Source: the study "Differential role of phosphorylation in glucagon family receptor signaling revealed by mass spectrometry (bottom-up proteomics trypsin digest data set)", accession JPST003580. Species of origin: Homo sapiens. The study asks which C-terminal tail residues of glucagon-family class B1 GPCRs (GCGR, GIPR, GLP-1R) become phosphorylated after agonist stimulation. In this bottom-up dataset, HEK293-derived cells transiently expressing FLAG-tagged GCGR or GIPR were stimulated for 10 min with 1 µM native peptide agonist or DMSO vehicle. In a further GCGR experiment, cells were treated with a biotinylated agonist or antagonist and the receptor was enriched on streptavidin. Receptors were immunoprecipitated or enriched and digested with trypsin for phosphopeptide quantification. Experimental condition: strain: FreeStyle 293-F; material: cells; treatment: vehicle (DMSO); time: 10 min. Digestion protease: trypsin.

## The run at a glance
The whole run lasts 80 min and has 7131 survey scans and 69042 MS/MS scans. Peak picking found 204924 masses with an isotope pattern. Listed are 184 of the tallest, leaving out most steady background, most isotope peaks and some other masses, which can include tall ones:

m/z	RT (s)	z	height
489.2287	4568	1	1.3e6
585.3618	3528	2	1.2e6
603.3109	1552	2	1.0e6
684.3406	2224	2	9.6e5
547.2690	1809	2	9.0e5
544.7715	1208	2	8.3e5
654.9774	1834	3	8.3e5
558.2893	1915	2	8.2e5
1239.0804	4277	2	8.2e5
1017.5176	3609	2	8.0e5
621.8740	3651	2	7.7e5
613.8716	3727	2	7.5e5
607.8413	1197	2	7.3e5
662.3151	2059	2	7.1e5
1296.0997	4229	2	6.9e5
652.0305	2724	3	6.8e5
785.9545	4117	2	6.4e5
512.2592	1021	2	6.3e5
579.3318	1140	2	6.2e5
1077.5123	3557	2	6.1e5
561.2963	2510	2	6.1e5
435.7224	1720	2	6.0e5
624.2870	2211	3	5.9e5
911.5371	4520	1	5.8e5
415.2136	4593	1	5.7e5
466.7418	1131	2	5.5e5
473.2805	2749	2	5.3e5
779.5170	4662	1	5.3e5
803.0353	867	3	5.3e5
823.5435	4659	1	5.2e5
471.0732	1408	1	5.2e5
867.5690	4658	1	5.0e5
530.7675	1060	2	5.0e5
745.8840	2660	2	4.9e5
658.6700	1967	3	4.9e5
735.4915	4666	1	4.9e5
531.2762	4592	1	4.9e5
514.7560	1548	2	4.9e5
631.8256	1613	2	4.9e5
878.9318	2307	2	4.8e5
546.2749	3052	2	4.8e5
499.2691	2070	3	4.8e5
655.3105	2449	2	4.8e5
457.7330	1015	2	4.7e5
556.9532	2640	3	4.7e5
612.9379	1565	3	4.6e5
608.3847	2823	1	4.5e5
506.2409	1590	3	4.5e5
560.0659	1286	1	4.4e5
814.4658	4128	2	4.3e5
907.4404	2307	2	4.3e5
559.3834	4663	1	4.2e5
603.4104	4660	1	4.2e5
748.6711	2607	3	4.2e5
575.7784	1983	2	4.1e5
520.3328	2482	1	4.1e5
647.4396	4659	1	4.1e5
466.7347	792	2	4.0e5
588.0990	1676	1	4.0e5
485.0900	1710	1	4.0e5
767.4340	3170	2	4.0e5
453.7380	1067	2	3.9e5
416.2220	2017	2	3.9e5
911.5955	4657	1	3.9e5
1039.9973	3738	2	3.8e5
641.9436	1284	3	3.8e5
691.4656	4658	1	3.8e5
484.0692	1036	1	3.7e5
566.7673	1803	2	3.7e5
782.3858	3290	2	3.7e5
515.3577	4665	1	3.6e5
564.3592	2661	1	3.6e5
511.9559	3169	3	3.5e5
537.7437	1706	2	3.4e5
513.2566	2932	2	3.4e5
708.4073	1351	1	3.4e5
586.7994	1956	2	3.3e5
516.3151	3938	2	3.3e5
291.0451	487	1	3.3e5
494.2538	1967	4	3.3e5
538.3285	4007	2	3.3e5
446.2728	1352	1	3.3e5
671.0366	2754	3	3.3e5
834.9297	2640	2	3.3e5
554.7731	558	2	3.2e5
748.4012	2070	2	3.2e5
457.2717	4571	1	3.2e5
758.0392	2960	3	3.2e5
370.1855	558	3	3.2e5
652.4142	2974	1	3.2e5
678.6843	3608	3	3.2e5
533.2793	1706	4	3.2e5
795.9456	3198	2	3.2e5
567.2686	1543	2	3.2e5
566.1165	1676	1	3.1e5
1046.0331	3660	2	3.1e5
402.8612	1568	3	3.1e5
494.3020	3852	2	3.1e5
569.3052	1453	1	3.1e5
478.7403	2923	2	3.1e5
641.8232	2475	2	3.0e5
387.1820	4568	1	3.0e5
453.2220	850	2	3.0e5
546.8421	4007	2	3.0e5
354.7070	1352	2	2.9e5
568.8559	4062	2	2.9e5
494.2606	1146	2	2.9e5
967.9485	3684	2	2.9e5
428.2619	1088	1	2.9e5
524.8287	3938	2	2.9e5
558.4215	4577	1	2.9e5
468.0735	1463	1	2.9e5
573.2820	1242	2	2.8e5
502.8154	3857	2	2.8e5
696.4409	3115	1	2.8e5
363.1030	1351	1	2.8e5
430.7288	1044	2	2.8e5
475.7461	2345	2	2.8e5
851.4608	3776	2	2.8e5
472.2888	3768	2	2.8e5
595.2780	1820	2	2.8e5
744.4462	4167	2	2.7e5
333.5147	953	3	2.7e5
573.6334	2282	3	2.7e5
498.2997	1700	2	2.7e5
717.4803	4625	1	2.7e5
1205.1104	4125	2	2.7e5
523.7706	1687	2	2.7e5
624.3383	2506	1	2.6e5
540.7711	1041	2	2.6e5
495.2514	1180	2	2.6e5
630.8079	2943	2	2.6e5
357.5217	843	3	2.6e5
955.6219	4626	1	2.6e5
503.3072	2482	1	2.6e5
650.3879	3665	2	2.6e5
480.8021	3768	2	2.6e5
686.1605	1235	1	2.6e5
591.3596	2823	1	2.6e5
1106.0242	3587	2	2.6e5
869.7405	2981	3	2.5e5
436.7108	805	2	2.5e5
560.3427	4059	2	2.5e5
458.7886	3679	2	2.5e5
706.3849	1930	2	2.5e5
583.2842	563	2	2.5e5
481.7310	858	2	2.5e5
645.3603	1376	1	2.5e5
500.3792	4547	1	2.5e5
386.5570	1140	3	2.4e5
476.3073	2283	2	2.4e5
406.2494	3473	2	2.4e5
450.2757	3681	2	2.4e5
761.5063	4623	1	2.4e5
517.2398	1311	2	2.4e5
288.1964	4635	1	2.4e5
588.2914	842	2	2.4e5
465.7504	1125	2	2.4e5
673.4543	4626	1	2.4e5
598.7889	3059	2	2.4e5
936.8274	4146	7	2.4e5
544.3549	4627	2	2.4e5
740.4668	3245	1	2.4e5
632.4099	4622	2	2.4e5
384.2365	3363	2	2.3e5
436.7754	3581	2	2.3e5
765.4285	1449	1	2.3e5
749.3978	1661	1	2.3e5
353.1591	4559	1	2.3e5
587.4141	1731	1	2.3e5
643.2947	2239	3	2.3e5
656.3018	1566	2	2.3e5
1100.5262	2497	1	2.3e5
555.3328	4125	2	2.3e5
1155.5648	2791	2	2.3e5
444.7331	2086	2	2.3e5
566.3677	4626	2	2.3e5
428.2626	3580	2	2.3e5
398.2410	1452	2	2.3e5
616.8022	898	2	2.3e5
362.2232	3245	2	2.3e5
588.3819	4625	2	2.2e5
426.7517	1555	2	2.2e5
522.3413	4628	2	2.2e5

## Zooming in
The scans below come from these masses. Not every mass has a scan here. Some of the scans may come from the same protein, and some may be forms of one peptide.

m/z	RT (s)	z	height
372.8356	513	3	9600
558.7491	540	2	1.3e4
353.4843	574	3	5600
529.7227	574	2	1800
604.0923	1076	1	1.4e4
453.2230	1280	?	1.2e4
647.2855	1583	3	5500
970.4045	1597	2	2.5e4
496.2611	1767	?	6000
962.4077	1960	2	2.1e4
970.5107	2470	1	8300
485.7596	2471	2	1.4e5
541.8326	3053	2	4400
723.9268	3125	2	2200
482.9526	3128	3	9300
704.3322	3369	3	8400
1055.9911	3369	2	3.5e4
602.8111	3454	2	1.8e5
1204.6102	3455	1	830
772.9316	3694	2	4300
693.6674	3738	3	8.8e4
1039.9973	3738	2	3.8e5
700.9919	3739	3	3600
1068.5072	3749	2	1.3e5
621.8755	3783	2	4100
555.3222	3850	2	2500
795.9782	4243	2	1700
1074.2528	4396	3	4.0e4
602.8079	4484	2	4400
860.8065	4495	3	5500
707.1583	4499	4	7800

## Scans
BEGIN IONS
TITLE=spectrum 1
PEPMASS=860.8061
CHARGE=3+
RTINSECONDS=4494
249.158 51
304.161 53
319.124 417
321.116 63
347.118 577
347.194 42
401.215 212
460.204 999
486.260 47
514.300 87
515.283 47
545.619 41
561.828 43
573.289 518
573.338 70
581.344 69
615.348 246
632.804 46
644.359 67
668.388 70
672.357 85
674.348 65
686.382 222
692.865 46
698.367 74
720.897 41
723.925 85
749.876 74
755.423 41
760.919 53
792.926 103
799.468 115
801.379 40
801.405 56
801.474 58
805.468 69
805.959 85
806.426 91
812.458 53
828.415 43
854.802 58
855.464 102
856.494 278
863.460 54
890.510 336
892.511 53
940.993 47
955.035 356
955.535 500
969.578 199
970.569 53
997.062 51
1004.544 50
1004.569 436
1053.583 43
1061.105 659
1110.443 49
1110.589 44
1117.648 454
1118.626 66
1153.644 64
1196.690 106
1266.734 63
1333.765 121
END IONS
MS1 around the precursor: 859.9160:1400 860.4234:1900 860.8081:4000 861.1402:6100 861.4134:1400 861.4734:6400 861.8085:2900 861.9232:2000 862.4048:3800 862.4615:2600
Candidate: C[Carbamidomethyl]WLLVEGLYLHNLLGLATLPER
Certainty: very strong, 99%
Ions assigned: y2 at 304.161 | y3 at 401.215 | y4 at 514.300 | y5 at 615.348 | y6 at 686.382 | y7 at 799.468 | y8 at 856.494 | y9 at 969.578 | y11 at 1196.690 | y12 at 1333.765 | y13++ at 723.925 | y14++ at 805.468 | y16++ at 890.510 | y17++ at 955.035 | y18++ at 1004.569 | y19++ at 1061.105 | y20++ at 1117.648 | b2 at 347.118 | b3 at 460.204 | b4 at 573.289 | b5 at 672.357 | b6 at 801.405 | b11++ at 692.865 | b12++ at 749.876 | b13++ at 806.426 | a2 at 319.124 | a5 at 644.359 | precursor-H2O+++ at 854.802 | y17++ iso1 at 955.535

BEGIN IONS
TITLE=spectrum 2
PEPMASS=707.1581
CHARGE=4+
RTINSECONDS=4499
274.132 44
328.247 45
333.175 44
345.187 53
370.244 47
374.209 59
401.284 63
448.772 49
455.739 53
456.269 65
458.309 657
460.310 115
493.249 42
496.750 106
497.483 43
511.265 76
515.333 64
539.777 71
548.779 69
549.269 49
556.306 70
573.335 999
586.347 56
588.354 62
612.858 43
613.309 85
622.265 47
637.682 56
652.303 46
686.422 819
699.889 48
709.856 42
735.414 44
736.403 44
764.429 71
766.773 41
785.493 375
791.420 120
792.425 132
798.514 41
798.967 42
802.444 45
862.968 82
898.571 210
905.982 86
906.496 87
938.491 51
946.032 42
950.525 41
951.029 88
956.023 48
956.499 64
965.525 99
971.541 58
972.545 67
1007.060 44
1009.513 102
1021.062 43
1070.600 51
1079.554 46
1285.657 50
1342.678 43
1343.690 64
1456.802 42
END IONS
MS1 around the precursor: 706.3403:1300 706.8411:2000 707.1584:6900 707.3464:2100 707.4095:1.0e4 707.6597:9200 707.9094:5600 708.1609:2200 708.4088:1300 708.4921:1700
Candidate: [Carbamidomethyl]-NAIHANLFASFVLKASSVLVIDGLLR
Certainty: weak, 45%
Alternative assignments: NAIH[Carbamidomethyl]ANLFASFVLKASSVLVIDGLLR (very weak, 20%); something else (very weak, 35%)
The doubt is over which residue is modified.
Ions assigned under the best match: y3 at 401.284 | y4 at 458.309 | y5 at 573.335 | y6 at 686.422 | y7 at 785.493 | y8 at 898.571 | y11++ at 586.347 | b4 at 493.249 | b7 at 791.420 | b8 at 938.491 | b9 at 1009.513 | b10++ at 548.779 | b12 at 1342.678 | b14++ at 792.425 | b19++ at 1021.062 | b20++ at 1070.600 | y5-NH3 at 556.306 | y12-H2O++ at 612.858 | b5-NH3++ at 274.132 | b9-NH3++ at 496.750 | b10-H2O++ at 539.777 | b11-H2O++ at 613.309 | b16-NH3++ at 862.968 | b17-H2O++ at 905.982 | b18-NH3++ at 956.023 | b12 iso1 at 1343.690

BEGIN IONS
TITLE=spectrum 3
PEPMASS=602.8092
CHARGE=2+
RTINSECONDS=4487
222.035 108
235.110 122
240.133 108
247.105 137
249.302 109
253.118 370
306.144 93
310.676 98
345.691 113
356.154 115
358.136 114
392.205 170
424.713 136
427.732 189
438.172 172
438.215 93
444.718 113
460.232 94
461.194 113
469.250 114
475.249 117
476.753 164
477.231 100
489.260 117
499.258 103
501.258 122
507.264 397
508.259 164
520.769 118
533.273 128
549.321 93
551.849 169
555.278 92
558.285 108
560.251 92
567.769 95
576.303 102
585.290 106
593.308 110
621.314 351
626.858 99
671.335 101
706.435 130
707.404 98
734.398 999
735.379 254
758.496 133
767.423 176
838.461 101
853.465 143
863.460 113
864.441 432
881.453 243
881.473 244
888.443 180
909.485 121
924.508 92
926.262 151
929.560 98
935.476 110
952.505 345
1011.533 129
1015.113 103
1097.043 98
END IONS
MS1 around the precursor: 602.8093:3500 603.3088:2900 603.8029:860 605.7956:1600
Candidate: NAIHANLFASF
Certainty: very strong, 98%
Ions assigned: y2 at 253.118 | b5 at 507.264 | b6 at 621.314 | b7 at 734.398 | b8 at 881.453 | b9 at 952.505 | b9++ at 476.753 | y2-H2O at 235.110 | y3-H2O at 306.144 | y8-H2O at 888.443 | y8-H2O++ at 444.718 | y9-H2O++ at 501.258 | b5-H2O at 489.260 | b8-H2O at 863.460 | b8-NH3 at 864.441 | b9-NH3 at 935.476 | a8 at 853.465 | a9 at 924.508

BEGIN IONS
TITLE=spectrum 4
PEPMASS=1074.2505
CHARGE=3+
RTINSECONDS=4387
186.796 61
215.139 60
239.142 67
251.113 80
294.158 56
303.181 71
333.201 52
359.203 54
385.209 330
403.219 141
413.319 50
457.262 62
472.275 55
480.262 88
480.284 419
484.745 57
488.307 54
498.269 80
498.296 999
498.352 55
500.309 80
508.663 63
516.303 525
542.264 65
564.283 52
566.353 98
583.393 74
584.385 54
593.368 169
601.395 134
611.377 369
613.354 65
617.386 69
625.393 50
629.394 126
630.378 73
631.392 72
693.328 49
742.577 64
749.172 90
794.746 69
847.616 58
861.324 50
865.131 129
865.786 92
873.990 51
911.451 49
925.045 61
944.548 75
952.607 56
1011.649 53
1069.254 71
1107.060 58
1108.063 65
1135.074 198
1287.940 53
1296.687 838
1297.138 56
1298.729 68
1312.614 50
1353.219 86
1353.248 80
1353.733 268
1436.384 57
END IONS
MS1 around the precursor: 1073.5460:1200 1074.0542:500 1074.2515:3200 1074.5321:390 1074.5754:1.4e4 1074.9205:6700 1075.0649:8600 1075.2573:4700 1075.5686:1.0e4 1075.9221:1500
Candidate: STLTLIPLLGVHEVVFAFVTDEH[Carbamidomethyl]AQGTLR
Certainty: very weak, 20%
Alternative assignments: STLTLIPLLGVH[Carbamidomethyl]EVVFAFVTDEHAQGTLR (very weak, 5%); something else (moderate, 75%)
The doubt is over which residue is modified.
Ions assigned under the best match: y8++ at 484.745 | y9++ at 542.264 | y20++ at 1135.074 | y23++ at 1296.687 | y24++ at 1353.219 | b4 at 403.219 | b5 at 516.303 | b6 at 629.394 | b9 at 952.607 | b4-H2O at 385.209 | b5-H2O at 498.296 | b6-H2O at 611.377 | a5 at 488.307 | a6 at 601.395 | internal TL at 215.139 | internal GVH at 294.158 | y24++ iso1 at 1353.733

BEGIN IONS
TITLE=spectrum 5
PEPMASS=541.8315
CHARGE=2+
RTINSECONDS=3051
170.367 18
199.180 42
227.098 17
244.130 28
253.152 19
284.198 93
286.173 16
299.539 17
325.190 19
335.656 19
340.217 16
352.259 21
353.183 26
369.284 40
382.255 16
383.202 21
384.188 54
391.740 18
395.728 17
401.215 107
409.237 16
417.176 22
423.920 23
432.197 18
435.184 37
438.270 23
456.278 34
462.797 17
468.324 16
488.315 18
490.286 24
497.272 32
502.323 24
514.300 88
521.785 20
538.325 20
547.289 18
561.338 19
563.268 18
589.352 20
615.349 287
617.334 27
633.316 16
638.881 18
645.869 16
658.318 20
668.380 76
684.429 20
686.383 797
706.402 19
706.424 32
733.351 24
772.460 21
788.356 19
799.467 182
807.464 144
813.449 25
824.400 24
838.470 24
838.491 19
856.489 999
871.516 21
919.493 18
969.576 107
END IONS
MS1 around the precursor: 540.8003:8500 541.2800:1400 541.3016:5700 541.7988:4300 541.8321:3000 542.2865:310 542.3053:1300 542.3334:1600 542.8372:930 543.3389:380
Relative to scan 1, this peptide measures about 1497.75 Da lighter. The peaks in common include that scan's y3, y4, y5, y6, y7, y8 and y9.
Candidate: LLGLATLPER
Certainty: very strong, 99%
Ions assigned: y3 at 401.215 | y4 at 514.300 | y5 at 615.349 | y6 at 686.383 | y7 at 799.467 | y8 at 856.489 | y9 at 969.576 | b3 at 284.198 | b5 at 468.324 | y3-H2O at 383.202 | y3-NH3 at 384.188 | y4-NH3 at 497.272 | y6-H2O at 668.380 | y8-H2O at 838.470 | a2 at 199.180

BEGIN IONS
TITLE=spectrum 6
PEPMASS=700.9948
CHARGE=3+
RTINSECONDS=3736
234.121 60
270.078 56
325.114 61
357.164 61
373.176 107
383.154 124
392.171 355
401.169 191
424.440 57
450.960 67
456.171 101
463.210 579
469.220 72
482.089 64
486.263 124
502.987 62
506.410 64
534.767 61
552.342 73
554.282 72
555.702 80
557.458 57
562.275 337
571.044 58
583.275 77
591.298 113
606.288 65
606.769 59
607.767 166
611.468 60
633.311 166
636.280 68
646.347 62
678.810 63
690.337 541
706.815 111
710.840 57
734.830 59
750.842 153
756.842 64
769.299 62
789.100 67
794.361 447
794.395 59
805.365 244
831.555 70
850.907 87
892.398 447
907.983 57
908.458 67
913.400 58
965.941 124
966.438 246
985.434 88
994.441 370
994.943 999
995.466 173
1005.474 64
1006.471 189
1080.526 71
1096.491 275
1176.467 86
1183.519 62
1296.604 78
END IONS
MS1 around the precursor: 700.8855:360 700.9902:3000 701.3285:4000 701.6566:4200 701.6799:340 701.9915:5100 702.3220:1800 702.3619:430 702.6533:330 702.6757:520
Candidate: no peptide assigned

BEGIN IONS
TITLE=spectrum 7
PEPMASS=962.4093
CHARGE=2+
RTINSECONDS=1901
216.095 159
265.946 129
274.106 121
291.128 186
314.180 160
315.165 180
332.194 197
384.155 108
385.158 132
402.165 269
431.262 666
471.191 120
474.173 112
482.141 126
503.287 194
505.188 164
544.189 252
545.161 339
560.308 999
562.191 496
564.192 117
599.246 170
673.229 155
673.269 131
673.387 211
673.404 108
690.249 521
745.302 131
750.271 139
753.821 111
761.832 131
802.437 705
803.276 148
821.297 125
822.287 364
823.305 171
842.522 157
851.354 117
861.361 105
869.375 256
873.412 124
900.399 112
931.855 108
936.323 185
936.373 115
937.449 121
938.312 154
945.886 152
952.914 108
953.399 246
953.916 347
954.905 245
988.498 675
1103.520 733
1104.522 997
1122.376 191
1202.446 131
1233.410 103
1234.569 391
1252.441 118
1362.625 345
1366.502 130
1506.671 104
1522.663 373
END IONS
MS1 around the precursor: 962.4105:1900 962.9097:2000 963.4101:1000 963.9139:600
Candidate: no reliable match

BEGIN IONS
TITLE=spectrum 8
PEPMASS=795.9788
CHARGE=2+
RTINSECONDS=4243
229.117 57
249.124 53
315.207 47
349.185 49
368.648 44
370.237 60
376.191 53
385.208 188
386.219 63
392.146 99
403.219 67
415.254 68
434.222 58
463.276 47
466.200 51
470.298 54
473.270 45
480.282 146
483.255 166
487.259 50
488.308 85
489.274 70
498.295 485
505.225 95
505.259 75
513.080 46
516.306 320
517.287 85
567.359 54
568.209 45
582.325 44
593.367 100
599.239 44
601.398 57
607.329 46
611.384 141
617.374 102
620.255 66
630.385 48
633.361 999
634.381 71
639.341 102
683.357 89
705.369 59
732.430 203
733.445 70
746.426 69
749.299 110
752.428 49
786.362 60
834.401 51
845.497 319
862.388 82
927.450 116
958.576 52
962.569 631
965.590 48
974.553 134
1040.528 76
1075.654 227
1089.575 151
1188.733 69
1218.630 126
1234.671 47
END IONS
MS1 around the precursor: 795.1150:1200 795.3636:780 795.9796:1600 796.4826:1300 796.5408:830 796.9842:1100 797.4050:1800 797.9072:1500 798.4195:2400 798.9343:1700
Candidate: STLTLIPLLGVHEVV
Certainty: very strong, 99%
Ions assigned: y4 at 483.255 | y5 at 582.325 | y6 at 639.341 | y7 at 752.428 | y9 at 962.569 | y10 at 1075.654 | y11 at 1188.733 | b4 at 403.219 | b5 at 516.306 | b4-H2O at 385.208 | b5-H2O at 498.295 | b6-H2O at 611.384 | a5 at 488.308 | internal PLLGVH at 617.374

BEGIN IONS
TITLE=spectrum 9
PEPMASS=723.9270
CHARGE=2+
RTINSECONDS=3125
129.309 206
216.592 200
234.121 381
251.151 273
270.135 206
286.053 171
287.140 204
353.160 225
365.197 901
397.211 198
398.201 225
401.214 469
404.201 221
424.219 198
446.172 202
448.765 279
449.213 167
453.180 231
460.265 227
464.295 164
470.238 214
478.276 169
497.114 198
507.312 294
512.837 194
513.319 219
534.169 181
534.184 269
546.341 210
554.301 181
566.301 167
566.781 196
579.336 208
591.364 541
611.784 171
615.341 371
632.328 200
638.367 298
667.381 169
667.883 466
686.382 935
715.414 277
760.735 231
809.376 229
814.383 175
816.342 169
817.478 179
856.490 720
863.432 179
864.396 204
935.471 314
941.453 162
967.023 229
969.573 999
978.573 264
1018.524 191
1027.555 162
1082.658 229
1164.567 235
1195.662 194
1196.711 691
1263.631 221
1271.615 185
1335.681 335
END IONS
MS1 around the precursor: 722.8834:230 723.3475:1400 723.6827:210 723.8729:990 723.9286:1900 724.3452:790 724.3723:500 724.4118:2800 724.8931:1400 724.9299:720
Compared with scan 5, the neutral mass is about 364.19 Da heavier. The peaks in common include scan 5's y3, y5, y6, y8 and y9.
Candidate: LHNLLGLATLPER
Certainty: very strong, 99%
Ions assigned: y3 at 401.214 | y5 at 615.341 | y6 at 686.382 | y8 at 856.490 | y9 at 969.573 | y10 at 1082.658 | y11 at 1196.711 | y12++ at 667.381 | b2 at 251.151 | b3 at 365.197 | b4 at 478.276 | b5 at 591.364 | y2-NH3 at 287.140 | b4-H2O at 460.265 | precursor-NH3++ at 715.414

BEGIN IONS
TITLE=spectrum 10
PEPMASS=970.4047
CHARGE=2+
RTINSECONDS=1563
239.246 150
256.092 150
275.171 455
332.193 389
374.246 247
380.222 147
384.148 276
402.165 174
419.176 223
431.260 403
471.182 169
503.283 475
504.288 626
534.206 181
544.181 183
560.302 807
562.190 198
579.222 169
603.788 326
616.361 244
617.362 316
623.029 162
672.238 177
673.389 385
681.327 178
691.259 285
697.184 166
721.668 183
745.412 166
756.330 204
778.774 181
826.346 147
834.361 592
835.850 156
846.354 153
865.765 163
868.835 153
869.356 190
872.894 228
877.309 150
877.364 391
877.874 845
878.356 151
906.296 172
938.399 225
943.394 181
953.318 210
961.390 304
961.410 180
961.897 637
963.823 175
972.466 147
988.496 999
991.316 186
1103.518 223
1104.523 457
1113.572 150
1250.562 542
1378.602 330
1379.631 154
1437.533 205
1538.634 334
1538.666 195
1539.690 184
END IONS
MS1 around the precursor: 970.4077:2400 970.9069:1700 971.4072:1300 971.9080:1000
Candidate: DASQC[Carbamidomethyl]QM[Oxidation]DGE[Carbamidomethyl]EIEVQK
Certainty: weak, 55%
Alternative assignments: DASQC[Carbamidomethyl]QM[Oxidation]DGEEIE[Carbamidomethyl]VQK (very weak, 10%); something else (very weak, 35%)
The doubt is over which residue is modified.
Ions assigned under the best match: y2 at 275.171 | y3 at 374.246 | y4 at 503.283 | y5 at 616.361 | y6 at 745.412 | y8 at 988.496 | y9 at 1103.518 | y10 at 1250.562 | y11 at 1378.602 | y12 at 1538.634 | y14++ at 877.364 | b4 at 402.165 | b5 at 562.190 | b12 at 1437.533 | b3-H2O at 256.092 | b4-H2O at 384.148 | b5-H2O at 544.181 | b6-H2O at 672.238 | b9-H2O at 991.316 | precursor-CH4SO++ at 938.399 | precursor-H2O++ at 961.390 | precursor-NH3++ at 961.897

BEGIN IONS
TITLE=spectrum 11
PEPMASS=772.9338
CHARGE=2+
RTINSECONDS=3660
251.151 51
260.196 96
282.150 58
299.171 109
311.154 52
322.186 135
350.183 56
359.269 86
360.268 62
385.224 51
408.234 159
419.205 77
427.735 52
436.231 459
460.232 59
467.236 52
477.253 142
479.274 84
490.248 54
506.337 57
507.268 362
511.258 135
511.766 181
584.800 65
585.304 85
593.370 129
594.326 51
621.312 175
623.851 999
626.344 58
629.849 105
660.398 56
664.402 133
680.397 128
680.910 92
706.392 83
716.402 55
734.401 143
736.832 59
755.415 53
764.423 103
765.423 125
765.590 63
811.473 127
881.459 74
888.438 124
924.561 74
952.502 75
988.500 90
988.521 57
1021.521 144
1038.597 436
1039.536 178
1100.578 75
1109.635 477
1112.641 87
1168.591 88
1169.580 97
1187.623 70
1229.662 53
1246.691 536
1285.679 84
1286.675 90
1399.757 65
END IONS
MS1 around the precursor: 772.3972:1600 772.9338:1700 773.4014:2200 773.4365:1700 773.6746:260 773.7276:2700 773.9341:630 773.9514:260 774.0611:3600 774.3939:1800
Against scan 3, this peptide measures about 340.25 Da heavier. Shared peaks include that scan's b5, b6, b7, b8 and b9. Shifted by that mass: that scan's y2 to 593.370 (y5 here).
Candidate: NAIHANLFASFVLK
Certainty: very strong, 99%
Ions assigned: y2 at 260.196 | y3 at 359.269 | y4 at 506.337 | y5 at 593.370 | y6 at 664.402 | y7 at 811.473 | y8 at 924.561 | y9 at 1038.597 | y10 at 1109.635 | y11 at 1246.691 | y11++ at 623.851 | y12++ at 680.397 | b3 at 299.171 | b4 at 436.231 | b5 at 507.268 | b6 at 621.312 | b7 at 734.401 | b8 at 881.459 | b9 at 952.502 | b10 at 1039.536 | b12 at 1285.679 | y11-NH3 at 1229.662 | b3-NH3 at 282.150 | b4-NH3 at 419.205 | b5-NH3 at 490.248 | b10-H2O at 1021.521 | b10-H2O++ at 511.258 | b10-NH3++ at 511.766 | b11-H2O at 1168.591 | b11-NH3 at 1169.580 | b11-H2O++ at 584.800 | a4 at 408.234 | a5 at 479.274 | precursor-NH3++ at 764.423 | internal IH at 251.151 | internal AIH at 322.186 | b11-H2O++ iso1 at 585.304 | b12 iso1 at 1286.675

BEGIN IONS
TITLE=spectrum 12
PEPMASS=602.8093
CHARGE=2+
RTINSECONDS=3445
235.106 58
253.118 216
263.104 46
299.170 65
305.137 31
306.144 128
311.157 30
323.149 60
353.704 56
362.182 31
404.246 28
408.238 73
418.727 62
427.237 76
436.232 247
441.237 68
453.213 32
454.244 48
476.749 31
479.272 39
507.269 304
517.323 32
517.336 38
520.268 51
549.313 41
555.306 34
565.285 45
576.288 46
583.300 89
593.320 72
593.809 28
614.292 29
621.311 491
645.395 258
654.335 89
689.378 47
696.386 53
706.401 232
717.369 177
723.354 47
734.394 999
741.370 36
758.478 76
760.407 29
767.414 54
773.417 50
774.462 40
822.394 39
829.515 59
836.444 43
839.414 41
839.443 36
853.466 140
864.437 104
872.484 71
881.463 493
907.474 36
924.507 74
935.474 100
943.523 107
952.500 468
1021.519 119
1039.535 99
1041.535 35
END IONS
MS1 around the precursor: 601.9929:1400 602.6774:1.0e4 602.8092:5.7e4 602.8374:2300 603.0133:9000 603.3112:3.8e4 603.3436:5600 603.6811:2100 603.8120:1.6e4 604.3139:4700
The same precursor as scan 3, but 17 min earlier. Shared peaks include scan 3's b5, b6, b7, b8, b9, b9++ and y2.
Candidate: NAIHANLFASF
Certainty: very strong, 99%
Ions assigned: y2 at 253.118 | b3 at 299.170 | b4 at 436.232 | b5 at 507.269 | b6 at 621.311 | b6++ at 311.157 | b7 at 734.394 | b8 at 881.463 | b8++ at 441.237 | b9 at 952.500 | b9++ at 476.749 | b10 at 1039.535 | b10++ at 520.268 | y2-H2O at 235.106 | y3-H2O at 306.144 | y4-H2O at 453.213 | b7-NH3 at 717.369 | b8-NH3 at 864.437 | b9-NH3 at 935.474 | b10-H2O at 1021.519 | a4 at 408.238 | a5 at 479.272 | a7 at 706.401 | a8 at 853.466 | a9 at 924.507 | precursor-H2O++ at 593.809 | internal HAN at 323.149

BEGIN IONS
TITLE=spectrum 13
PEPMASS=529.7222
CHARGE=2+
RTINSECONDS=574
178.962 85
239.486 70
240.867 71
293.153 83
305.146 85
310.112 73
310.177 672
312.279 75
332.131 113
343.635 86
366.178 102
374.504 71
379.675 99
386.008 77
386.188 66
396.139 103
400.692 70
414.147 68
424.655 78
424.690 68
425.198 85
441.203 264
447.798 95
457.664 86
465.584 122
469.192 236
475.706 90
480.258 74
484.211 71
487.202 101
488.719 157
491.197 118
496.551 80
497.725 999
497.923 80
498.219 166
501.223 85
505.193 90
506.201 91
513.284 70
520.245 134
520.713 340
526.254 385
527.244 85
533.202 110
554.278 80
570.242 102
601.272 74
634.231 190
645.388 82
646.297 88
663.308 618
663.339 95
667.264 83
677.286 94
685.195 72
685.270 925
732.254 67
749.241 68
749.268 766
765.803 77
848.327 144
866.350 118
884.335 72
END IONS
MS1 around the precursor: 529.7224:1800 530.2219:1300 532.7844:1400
Candidate: [Gln->pyro-Glu]-QM[Oxidation]HHTDYK
Certainty: very strong, 99%
Ions assigned: y2 at 310.177 | y3 at 425.198 | y4 at 526.254 | y5 at 663.308 | y6++ at 400.692 | b3 at 396.139 | b4 at 533.202 | b5 at 634.231 | b6 at 749.268 | y2-NH3 at 293.153 | b4-CH4SO at 469.192 | b5-CH4SO at 570.242 | b6-CH4SO at 685.270 | b6-NH3 at 732.254 | precursor-CH4SO++ at 497.725 | precursor-H2O++ at 520.713

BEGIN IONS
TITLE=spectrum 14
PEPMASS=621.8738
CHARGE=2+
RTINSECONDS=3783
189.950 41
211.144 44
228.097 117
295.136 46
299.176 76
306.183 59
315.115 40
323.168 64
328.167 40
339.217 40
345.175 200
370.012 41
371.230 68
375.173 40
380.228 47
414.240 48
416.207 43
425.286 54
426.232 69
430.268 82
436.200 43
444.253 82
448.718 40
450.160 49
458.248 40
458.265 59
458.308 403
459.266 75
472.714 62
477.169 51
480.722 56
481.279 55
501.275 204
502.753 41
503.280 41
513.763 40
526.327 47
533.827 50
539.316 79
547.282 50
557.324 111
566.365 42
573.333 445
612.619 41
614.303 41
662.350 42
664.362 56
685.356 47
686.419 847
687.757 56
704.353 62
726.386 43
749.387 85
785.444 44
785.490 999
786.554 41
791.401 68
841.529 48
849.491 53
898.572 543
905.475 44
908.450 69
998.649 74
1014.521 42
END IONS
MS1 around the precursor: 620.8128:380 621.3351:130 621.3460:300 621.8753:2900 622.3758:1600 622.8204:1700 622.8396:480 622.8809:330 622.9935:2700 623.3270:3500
Candidate: ASSVLVIDGLLR
Certainty: strong, 90%
Ions assigned: y4 at 458.308 | y5 at 573.333 | y6 at 686.419 | y7 at 785.490 | y8 at 898.572 | b4 at 345.175 | b5 at 458.265 | b6 at 557.324 | b8 at 785.444 | y10-H2O++ at 533.827 | b3-H2O at 228.097 | b6-H2O at 539.316 | a5 at 430.268

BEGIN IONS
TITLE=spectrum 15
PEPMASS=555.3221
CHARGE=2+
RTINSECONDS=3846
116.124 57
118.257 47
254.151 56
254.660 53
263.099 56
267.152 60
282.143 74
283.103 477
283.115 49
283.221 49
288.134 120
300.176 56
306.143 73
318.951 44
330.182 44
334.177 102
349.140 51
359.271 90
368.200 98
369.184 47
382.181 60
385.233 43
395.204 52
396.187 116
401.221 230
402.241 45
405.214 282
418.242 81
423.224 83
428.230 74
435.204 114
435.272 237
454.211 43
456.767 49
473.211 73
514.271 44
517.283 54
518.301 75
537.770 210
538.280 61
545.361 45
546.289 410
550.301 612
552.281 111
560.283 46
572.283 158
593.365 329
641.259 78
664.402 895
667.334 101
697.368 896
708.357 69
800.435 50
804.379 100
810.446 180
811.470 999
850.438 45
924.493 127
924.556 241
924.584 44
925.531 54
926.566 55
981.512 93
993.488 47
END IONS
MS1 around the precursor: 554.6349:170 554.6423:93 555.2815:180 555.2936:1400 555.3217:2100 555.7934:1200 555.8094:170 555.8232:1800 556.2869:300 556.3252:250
Against scan 11, the neutral mass is about 435.22 Da lighter. Shared peaks include scan 11's y5, y6, y7 and y8. Shifted by that mass: scan 11's b9 to 517.283 (b5 here), b12 to 850.438 (b8 here).
Candidate: ANLFASFVLK
Certainty: very strong, 99%
Ions assigned: y5 at 593.365 | y6 at 664.402 | y7 at 811.470 | y8 at 924.556 | b5 at 517.283 | b8 at 850.438 | b3-NH3 at 282.143 | b4-H2O at 428.230 | internal FAS-H2O at 288.134 | internal FAS at 306.143 | internal SFV at 334.177 | internal ASFV at 405.214

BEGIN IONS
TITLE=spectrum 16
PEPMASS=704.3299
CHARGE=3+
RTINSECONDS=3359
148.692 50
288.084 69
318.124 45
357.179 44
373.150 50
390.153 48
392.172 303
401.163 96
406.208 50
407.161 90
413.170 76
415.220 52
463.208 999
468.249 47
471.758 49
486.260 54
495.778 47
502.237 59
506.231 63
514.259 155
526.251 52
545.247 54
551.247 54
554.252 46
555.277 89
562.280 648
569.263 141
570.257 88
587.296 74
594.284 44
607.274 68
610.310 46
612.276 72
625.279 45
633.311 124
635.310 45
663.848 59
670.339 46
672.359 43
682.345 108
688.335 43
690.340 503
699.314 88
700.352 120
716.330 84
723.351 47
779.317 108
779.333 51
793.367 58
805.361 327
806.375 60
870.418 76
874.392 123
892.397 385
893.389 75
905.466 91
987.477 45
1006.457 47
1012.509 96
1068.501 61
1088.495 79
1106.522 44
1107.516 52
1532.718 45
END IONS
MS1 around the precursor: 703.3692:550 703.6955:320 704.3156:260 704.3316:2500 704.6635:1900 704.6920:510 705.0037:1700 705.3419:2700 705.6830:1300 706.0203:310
Candidate: IGDDLSVSTW[Dioxidation]LSDGAVAGC[Carbamidomethyl]R
Certainty: strong, 90%
Ions assigned: y3 at 392.172 | y4 at 463.208 | y5 at 562.280 | y6 at 633.311 | y7 at 690.340 | y8 at 805.361 | y9 at 892.397 | y11++ at 612.276 | b4 at 401.163 | b5 at 514.259 | b7 at 700.352 | b10 at 1106.522 | y2-NH3 at 318.124 | y5-NH3 at 545.247 | y9-H2O at 874.392 | y10-H2O at 987.477 | b7-H2O at 682.345 | b9-H2O at 870.418 | b10-H2O at 1088.495 | a5 at 486.260 | a7 at 672.359 | internal GDD at 288.084 | internal DLSV at 415.220 | b10 iso1 at 1107.516

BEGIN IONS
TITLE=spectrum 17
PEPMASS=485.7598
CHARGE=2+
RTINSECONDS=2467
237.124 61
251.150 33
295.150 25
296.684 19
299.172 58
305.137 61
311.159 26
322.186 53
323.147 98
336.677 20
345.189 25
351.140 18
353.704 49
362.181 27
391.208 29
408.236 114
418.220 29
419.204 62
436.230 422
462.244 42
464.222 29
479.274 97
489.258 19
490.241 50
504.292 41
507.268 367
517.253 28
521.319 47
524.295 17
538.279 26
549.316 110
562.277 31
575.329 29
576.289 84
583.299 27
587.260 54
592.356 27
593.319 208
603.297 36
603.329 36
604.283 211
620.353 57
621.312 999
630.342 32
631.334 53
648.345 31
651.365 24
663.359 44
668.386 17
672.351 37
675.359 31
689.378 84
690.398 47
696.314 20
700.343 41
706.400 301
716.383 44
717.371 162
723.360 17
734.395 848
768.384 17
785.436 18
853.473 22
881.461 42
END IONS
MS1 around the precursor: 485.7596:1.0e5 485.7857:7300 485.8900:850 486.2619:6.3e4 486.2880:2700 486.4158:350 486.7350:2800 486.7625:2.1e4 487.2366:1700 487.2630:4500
Compared with scan 3, the neutral mass is about 234.10 Da lighter. Recurring here: scan 3's b5, b6, b7 and b8.
Candidate: NAIHANLFA
Certainty: very strong, 99%
Ions assigned: y2 at 237.124 | y6 at 672.351 | y6++ at 336.677 | y7 at 785.436 | b3 at 299.172 | b4 at 436.230 | b5 at 507.268 | b6 at 621.312 | b6++ at 311.159 | b7 at 734.395 | b8 at 881.461 | b4-H2O at 418.220 | b4-NH3 at 419.204 | b5-H2O at 489.258 | b5-NH3 at 490.241 | b6-H2O at 603.297 | b6-NH3 at 604.283 | b7-H2O at 716.383 | b7-NH3 at 717.371 | a4 at 408.236 | a5 at 479.274 | a6 at 593.319 | a7 at 706.400 | a8 at 853.473 | internal IH at 251.150 | internal AIH at 322.186 | internal HAN at 323.147

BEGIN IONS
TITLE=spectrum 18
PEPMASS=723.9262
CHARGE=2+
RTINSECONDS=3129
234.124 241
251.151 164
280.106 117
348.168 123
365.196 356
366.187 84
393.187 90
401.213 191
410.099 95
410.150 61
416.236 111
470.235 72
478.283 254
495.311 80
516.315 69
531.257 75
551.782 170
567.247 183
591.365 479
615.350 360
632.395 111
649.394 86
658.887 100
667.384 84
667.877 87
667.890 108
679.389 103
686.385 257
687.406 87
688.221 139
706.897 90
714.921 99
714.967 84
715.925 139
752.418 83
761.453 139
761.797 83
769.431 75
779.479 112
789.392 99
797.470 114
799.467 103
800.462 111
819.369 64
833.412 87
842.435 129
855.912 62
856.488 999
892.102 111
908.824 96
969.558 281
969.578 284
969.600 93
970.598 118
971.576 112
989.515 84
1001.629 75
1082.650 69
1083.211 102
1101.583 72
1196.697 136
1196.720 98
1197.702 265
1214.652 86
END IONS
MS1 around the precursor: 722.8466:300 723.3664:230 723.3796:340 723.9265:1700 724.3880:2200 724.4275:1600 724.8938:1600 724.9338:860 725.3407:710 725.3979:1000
Same precursor as scan 9 and at about the same time. The peaks in common include that scan's y3, y5, y6, y8, y9, y10, y11 and y12++.
Candidate: LHNLLGLATLPER
Certainty: very strong, 99%
Ions assigned: y3 at 401.213 | y5 at 615.350 | y6 at 686.385 | y7 at 799.467 | y8 at 856.488 | y9 at 969.578 | y10 at 1082.650 | y11 at 1196.697 | y12++ at 667.384 | b2 at 251.151 | b3 at 365.196 | b4 at 478.283 | b5 at 591.365 | b7 at 761.453 | b3-NH3 at 348.168 | precursor-H2O++ at 714.921 | y12++ iso1 at 667.890

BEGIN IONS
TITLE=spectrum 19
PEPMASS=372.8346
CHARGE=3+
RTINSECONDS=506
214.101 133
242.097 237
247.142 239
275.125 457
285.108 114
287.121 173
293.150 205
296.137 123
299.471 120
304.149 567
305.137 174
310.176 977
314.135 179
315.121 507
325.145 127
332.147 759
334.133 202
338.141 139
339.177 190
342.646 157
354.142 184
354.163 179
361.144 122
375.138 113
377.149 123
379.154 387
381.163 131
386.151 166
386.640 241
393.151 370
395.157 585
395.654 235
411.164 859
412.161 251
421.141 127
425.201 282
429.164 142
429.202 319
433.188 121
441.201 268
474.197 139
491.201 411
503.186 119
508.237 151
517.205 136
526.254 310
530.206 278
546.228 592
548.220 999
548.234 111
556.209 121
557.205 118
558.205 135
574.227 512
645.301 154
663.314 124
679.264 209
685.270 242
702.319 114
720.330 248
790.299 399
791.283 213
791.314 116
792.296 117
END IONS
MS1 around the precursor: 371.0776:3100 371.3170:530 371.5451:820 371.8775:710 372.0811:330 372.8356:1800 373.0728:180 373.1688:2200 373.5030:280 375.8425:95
Relative to scan 13, this peptide measures about 58.05 Da heavier. Recurring here: scan 13's y2, y3 and y4.
Candidate: QMHH[Carbamidomethyl]TDYK
Certainty: weak, 60%
Alternative assignments: something else (weak, 40%)
Ions assigned: y2 at 310.176 | y3 at 425.201 | y4 at 526.254 | y5 at 720.330 | y6++ at 429.202 | y2-NH3 at 293.150 | y4-H2O at 508.237 | y5-H2O at 702.319 | b2-H2O at 242.097 | b3-H2O at 379.154 | b4-NH3 at 574.227 | b4-H2O++ at 287.121 | b5-NH3++ at 338.141 | b6-NH3 at 790.299 | b6-H2O++ at 395.157 | b6-NH3++ at 395.654 | internal H[Carbamidomethyl]TD-H2O at 393.151 | internal H[Carbamidomethyl]TD at 411.164 | internal HH[Carbamidomethyl]TD at 548.220

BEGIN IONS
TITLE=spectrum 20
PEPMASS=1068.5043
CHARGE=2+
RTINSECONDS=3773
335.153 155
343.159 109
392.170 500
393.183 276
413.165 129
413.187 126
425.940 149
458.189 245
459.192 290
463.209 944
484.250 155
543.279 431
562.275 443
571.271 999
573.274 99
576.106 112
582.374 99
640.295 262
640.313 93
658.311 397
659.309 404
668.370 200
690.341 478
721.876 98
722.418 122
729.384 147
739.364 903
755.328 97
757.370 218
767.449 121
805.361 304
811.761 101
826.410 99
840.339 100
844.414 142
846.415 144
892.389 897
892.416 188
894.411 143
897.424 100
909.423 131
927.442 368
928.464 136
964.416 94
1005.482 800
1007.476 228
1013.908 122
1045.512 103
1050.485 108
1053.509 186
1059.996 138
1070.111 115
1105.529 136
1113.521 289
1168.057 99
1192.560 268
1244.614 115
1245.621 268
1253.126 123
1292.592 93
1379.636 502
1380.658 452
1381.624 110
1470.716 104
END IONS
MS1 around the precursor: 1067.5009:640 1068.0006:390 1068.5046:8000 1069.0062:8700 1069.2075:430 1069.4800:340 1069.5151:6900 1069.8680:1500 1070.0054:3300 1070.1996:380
Against scan 16, this peptide measures about 25.03 Da heavier. The peaks in common include scan 16's y3, y4, y5, y7, y8 and y9.
Candidate: [Carbamidomethyl]-IGDDLSVSTWLSDGAVAGC[Carbamidomethyl]R
Certainty: moderate, 75%
Alternative assignments: something else (very weak, 25%)
Ions assigned: y2 at 335.153 | y3 at 392.170 | y4 at 463.209 | y5 at 562.275 | y7 at 690.341 | y8 at 805.361 | y9 at 892.389 | y10 at 1005.482 | y12 at 1292.592 | y13 at 1379.636 | y17++ at 897.424 | b3 at 343.159 | b4 at 458.189 | b5 at 571.271 | b6 at 658.311 | b7 at 757.370 | b8 at 844.414 | b11 at 1244.614 | b6-H2O at 640.295 | b7-H2O at 739.364 | b8-H2O at 826.410 | b9-H2O at 927.442 | b10-H2O at 1113.521 | a5 at 543.279 | precursor-NH3++ at 1059.996

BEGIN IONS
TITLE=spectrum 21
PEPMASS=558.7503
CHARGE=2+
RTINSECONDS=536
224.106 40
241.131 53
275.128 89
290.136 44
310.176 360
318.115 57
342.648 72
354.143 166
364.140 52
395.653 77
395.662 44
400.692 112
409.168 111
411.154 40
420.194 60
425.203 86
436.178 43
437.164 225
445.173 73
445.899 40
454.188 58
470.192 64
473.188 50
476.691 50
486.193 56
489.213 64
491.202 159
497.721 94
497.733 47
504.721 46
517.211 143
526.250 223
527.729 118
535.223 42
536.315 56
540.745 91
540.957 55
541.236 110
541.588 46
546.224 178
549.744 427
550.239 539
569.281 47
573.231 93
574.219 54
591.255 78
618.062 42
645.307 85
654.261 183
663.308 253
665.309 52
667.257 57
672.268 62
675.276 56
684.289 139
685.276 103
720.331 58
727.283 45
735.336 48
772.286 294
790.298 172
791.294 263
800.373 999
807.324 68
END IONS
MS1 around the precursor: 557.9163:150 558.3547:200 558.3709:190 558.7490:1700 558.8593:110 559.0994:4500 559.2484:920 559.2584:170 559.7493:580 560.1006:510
Candidate: QM[Carbamidomethyl]HHTDYK
Certainty: weak, 40%
Alternative assignments: [Carbamidomethyl]-QMHHTDYK (very weak, 25%); something else (very weak, 35%)
The doubt is over which residue is modified.
Ions assigned under the best match: y2 at 310.176 | y3 at 425.203 | y4 at 526.250 | y5 at 663.308 | y6 at 800.373 | y6++ at 400.692 | b3 at 454.188 | b4 at 591.255 | b6 at 807.324 | y5-H2O at 645.307 | b3-H2O at 436.178 | b3-NH3 at 437.164 | b4-H2O at 573.231 | b4-NH3 at 574.219 | b5-NH3 at 675.276 | b6-NH3 at 790.298 | b6-NH3++ at 395.653 | b7-H2O++ at 476.691 | precursor-H2O++ at 549.744 | precursor-NH3++ at 550.239 | internal HH at 275.128 | internal HTD at 354.143 | internal HHTD at 491.202

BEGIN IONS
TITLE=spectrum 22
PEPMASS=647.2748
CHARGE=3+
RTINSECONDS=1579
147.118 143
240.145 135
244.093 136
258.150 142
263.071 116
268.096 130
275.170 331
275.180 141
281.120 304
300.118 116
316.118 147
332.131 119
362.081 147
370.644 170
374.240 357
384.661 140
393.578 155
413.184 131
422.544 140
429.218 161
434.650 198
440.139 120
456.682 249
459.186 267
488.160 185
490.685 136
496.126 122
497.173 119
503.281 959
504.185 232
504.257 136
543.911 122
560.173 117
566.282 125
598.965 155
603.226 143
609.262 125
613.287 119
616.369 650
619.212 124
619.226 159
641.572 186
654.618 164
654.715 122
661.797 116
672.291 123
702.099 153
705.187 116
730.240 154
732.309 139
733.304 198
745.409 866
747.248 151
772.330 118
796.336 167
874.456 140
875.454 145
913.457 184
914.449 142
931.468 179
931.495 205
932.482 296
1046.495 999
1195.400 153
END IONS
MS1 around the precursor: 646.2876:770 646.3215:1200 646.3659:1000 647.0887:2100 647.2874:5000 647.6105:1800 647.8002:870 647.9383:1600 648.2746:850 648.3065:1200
Candidate: [Carbamidomethyl]-DASQC[Carbamidomethyl]QM[Oxidation]DGEEIEVQK
Certainty: moderate, 70%
Alternative assignments: something else (very weak, 30%)
Ions assigned: y2 at 275.170 | y3 at 374.240 | y4 at 503.281 | y5 at 616.369 | y6 at 745.409 | y7 at 874.456 | y8 at 931.468 | y9 at 1046.495 | b2 at 244.093 | b4 at 459.186 | b5 at 619.212 | b10 at 1195.400 | y2-NH3 at 258.150 | y7-NH3++ at 429.218 | y8-H2O at 913.457 | y8-NH3 at 914.449 | y12-H2O++ at 732.309 | y13-H2O++ at 796.336 | b6-NH3 at 730.240 | internal M[Oxidation]D at 263.071 | internal SQC[Carbamidomethyl]Q at 504.185 | y7 iso1 at 875.454

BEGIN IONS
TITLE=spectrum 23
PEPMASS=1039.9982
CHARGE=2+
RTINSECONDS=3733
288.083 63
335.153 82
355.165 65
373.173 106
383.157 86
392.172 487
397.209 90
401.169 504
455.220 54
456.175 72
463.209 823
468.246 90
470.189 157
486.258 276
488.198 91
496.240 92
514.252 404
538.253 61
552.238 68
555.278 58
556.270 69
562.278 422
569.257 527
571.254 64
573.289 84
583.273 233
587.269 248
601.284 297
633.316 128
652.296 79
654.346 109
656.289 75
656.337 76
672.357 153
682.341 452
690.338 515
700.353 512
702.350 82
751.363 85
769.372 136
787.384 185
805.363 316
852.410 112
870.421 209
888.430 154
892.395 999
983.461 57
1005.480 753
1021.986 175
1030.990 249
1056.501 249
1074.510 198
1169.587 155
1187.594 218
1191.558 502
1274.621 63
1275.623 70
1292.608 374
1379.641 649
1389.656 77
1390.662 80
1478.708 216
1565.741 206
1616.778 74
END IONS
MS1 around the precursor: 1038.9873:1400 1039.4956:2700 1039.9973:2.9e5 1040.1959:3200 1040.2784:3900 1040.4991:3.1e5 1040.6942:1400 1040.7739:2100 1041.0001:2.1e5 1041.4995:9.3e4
Relative to scan 16, this peptide measures about 31.99 Da lighter. Shared peaks include scan 16's b7, y3, y4, y5, y6, y7, y8 and y9.
Candidate: IGDDLSVSTWLSDGAVAGC[Carbamidomethyl]R
Certainty: very strong, 99%
Ions assigned: y2 at 335.153 | y3 at 392.172 | y4 at 463.209 | y5 at 562.278 | y6 at 633.316 | y7 at 690.338 | y8 at 805.363 | y9 at 892.395 | y10 at 1005.480 | y11 at 1191.558 | y12 at 1292.608 | y13 at 1379.641 | y14 at 1478.708 | y15 at 1565.741 | y19++ at 983.461 | b4 at 401.169 | b5 at 514.252 | b6 at 601.284 | b7 at 700.353 | b8 at 787.384 | b9 at 888.430 | b10 at 1074.510 | b11 at 1187.594 | b12 at 1274.621 | b13 at 1389.656 | b16 at 1616.778 | b4-H2O at 383.157 | b5-H2O at 496.240 | b6-H2O at 583.273 | b7-H2O at 682.341 | b8-H2O at 769.372 | b9-H2O at 870.421 | b10-H2O at 1056.501 | b11-H2O at 1169.587 | a4 at 373.173 | a5 at 486.258 | a6 at 573.289 | a7 at 672.357 | precursor-H2O++ at 1030.990 | internal GDD at 288.083 | b12 iso1 at 1275.623 | b13 iso1 at 1390.662

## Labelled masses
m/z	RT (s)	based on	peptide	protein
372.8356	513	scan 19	QMHH[Carbamidomethyl]TDYK (uncertain)	GCGR, if the peptide is right
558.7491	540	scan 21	QM[Carbamidomethyl]HHTDYK (only a guess)	GCGR, if the peptide is right
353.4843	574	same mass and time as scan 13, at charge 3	[Gln->pyro-Glu]-QM[Oxidation]HHTDYK	GCGR
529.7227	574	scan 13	[Gln->pyro-Glu]-QM[Oxidation]HHTDYK	GCGR
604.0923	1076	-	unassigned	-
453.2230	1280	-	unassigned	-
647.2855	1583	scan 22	[Carbamidomethyl]-DASQC[Carbamidomethyl]QM[Oxidation]DGEEIEVQK (uncertain)	GCGR, if the peptide is right
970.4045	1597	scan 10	DASQC[Carbamidomethyl]QM[Oxidation]DGE[Carbamidomethyl]EIEVQK (uncertain)	GCGR, if the peptide is right
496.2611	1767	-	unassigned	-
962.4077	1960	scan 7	unassigned	-
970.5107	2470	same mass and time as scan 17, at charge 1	NAIHANLFA	GCGR
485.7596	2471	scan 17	NAIHANLFA	GCGR
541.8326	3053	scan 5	LLGLATLPER	GCGR
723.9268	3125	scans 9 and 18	LHNLLGLATLPER	GCGR
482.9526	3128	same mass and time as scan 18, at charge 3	LHNLLGLATLPER	GCGR
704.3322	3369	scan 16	IGDDLSVSTW[Dioxidation]LSDGAVAGC[Carbamidomethyl]R	GCGR
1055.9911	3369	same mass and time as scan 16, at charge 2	IGDDLSVSTW[Dioxidation]LSDGAVAGC[Carbamidomethyl]R	GCGR
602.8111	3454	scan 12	NAIHANLFASF	GCGR
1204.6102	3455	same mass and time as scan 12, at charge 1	NAIHANLFASF	GCGR
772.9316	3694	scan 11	NAIHANLFASFVLK	GCGR
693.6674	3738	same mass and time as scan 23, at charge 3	IGDDLSVSTWLSDGAVAGC[Carbamidomethyl]R	GCGR
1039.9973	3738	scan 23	IGDDLSVSTWLSDGAVAGC[Carbamidomethyl]R	GCGR
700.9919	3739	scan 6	unassigned	-
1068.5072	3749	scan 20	[Carbamidomethyl]-IGDDLSVSTWLSDGAVAGC[Carbamidomethyl]R (uncertain)	GCGR, if the peptide is right
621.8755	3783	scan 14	ASSVLVIDGLLR	GCGR
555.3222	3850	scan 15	ANLFASFVLK	GCGR
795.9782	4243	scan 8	STLTLIPLLGVHEVV	GCGR
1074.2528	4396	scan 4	STLTLIPLLGVHEVVFAFVTDEH[Carbamidomethyl]AQGTLR (only a guess)	GCGR, if the peptide is right
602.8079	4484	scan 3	NAIHANLFASF	GCGR
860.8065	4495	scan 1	C[Carbamidomethyl]WLLVEGLYLHNLLGLATLPER	GCGR
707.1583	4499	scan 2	[Carbamidomethyl]-NAIHANLFASFVLKASSVLVIDGLLR (only a guess)	GCGR, if the peptide is right

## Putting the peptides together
- Scans 1, 3, 5, 8, 9, 11, 12, 13, 14, 15, 16, 17, 18 and 23: 11 peptides of Glucagon receptor (GCGR, P47871). These scans cover residues 174-199, 206-225, 240-261, 337-344 and 350-364 of its 477 residues. Scans 2, 4, 10, 19, 20, 21 and 22 may belong here too.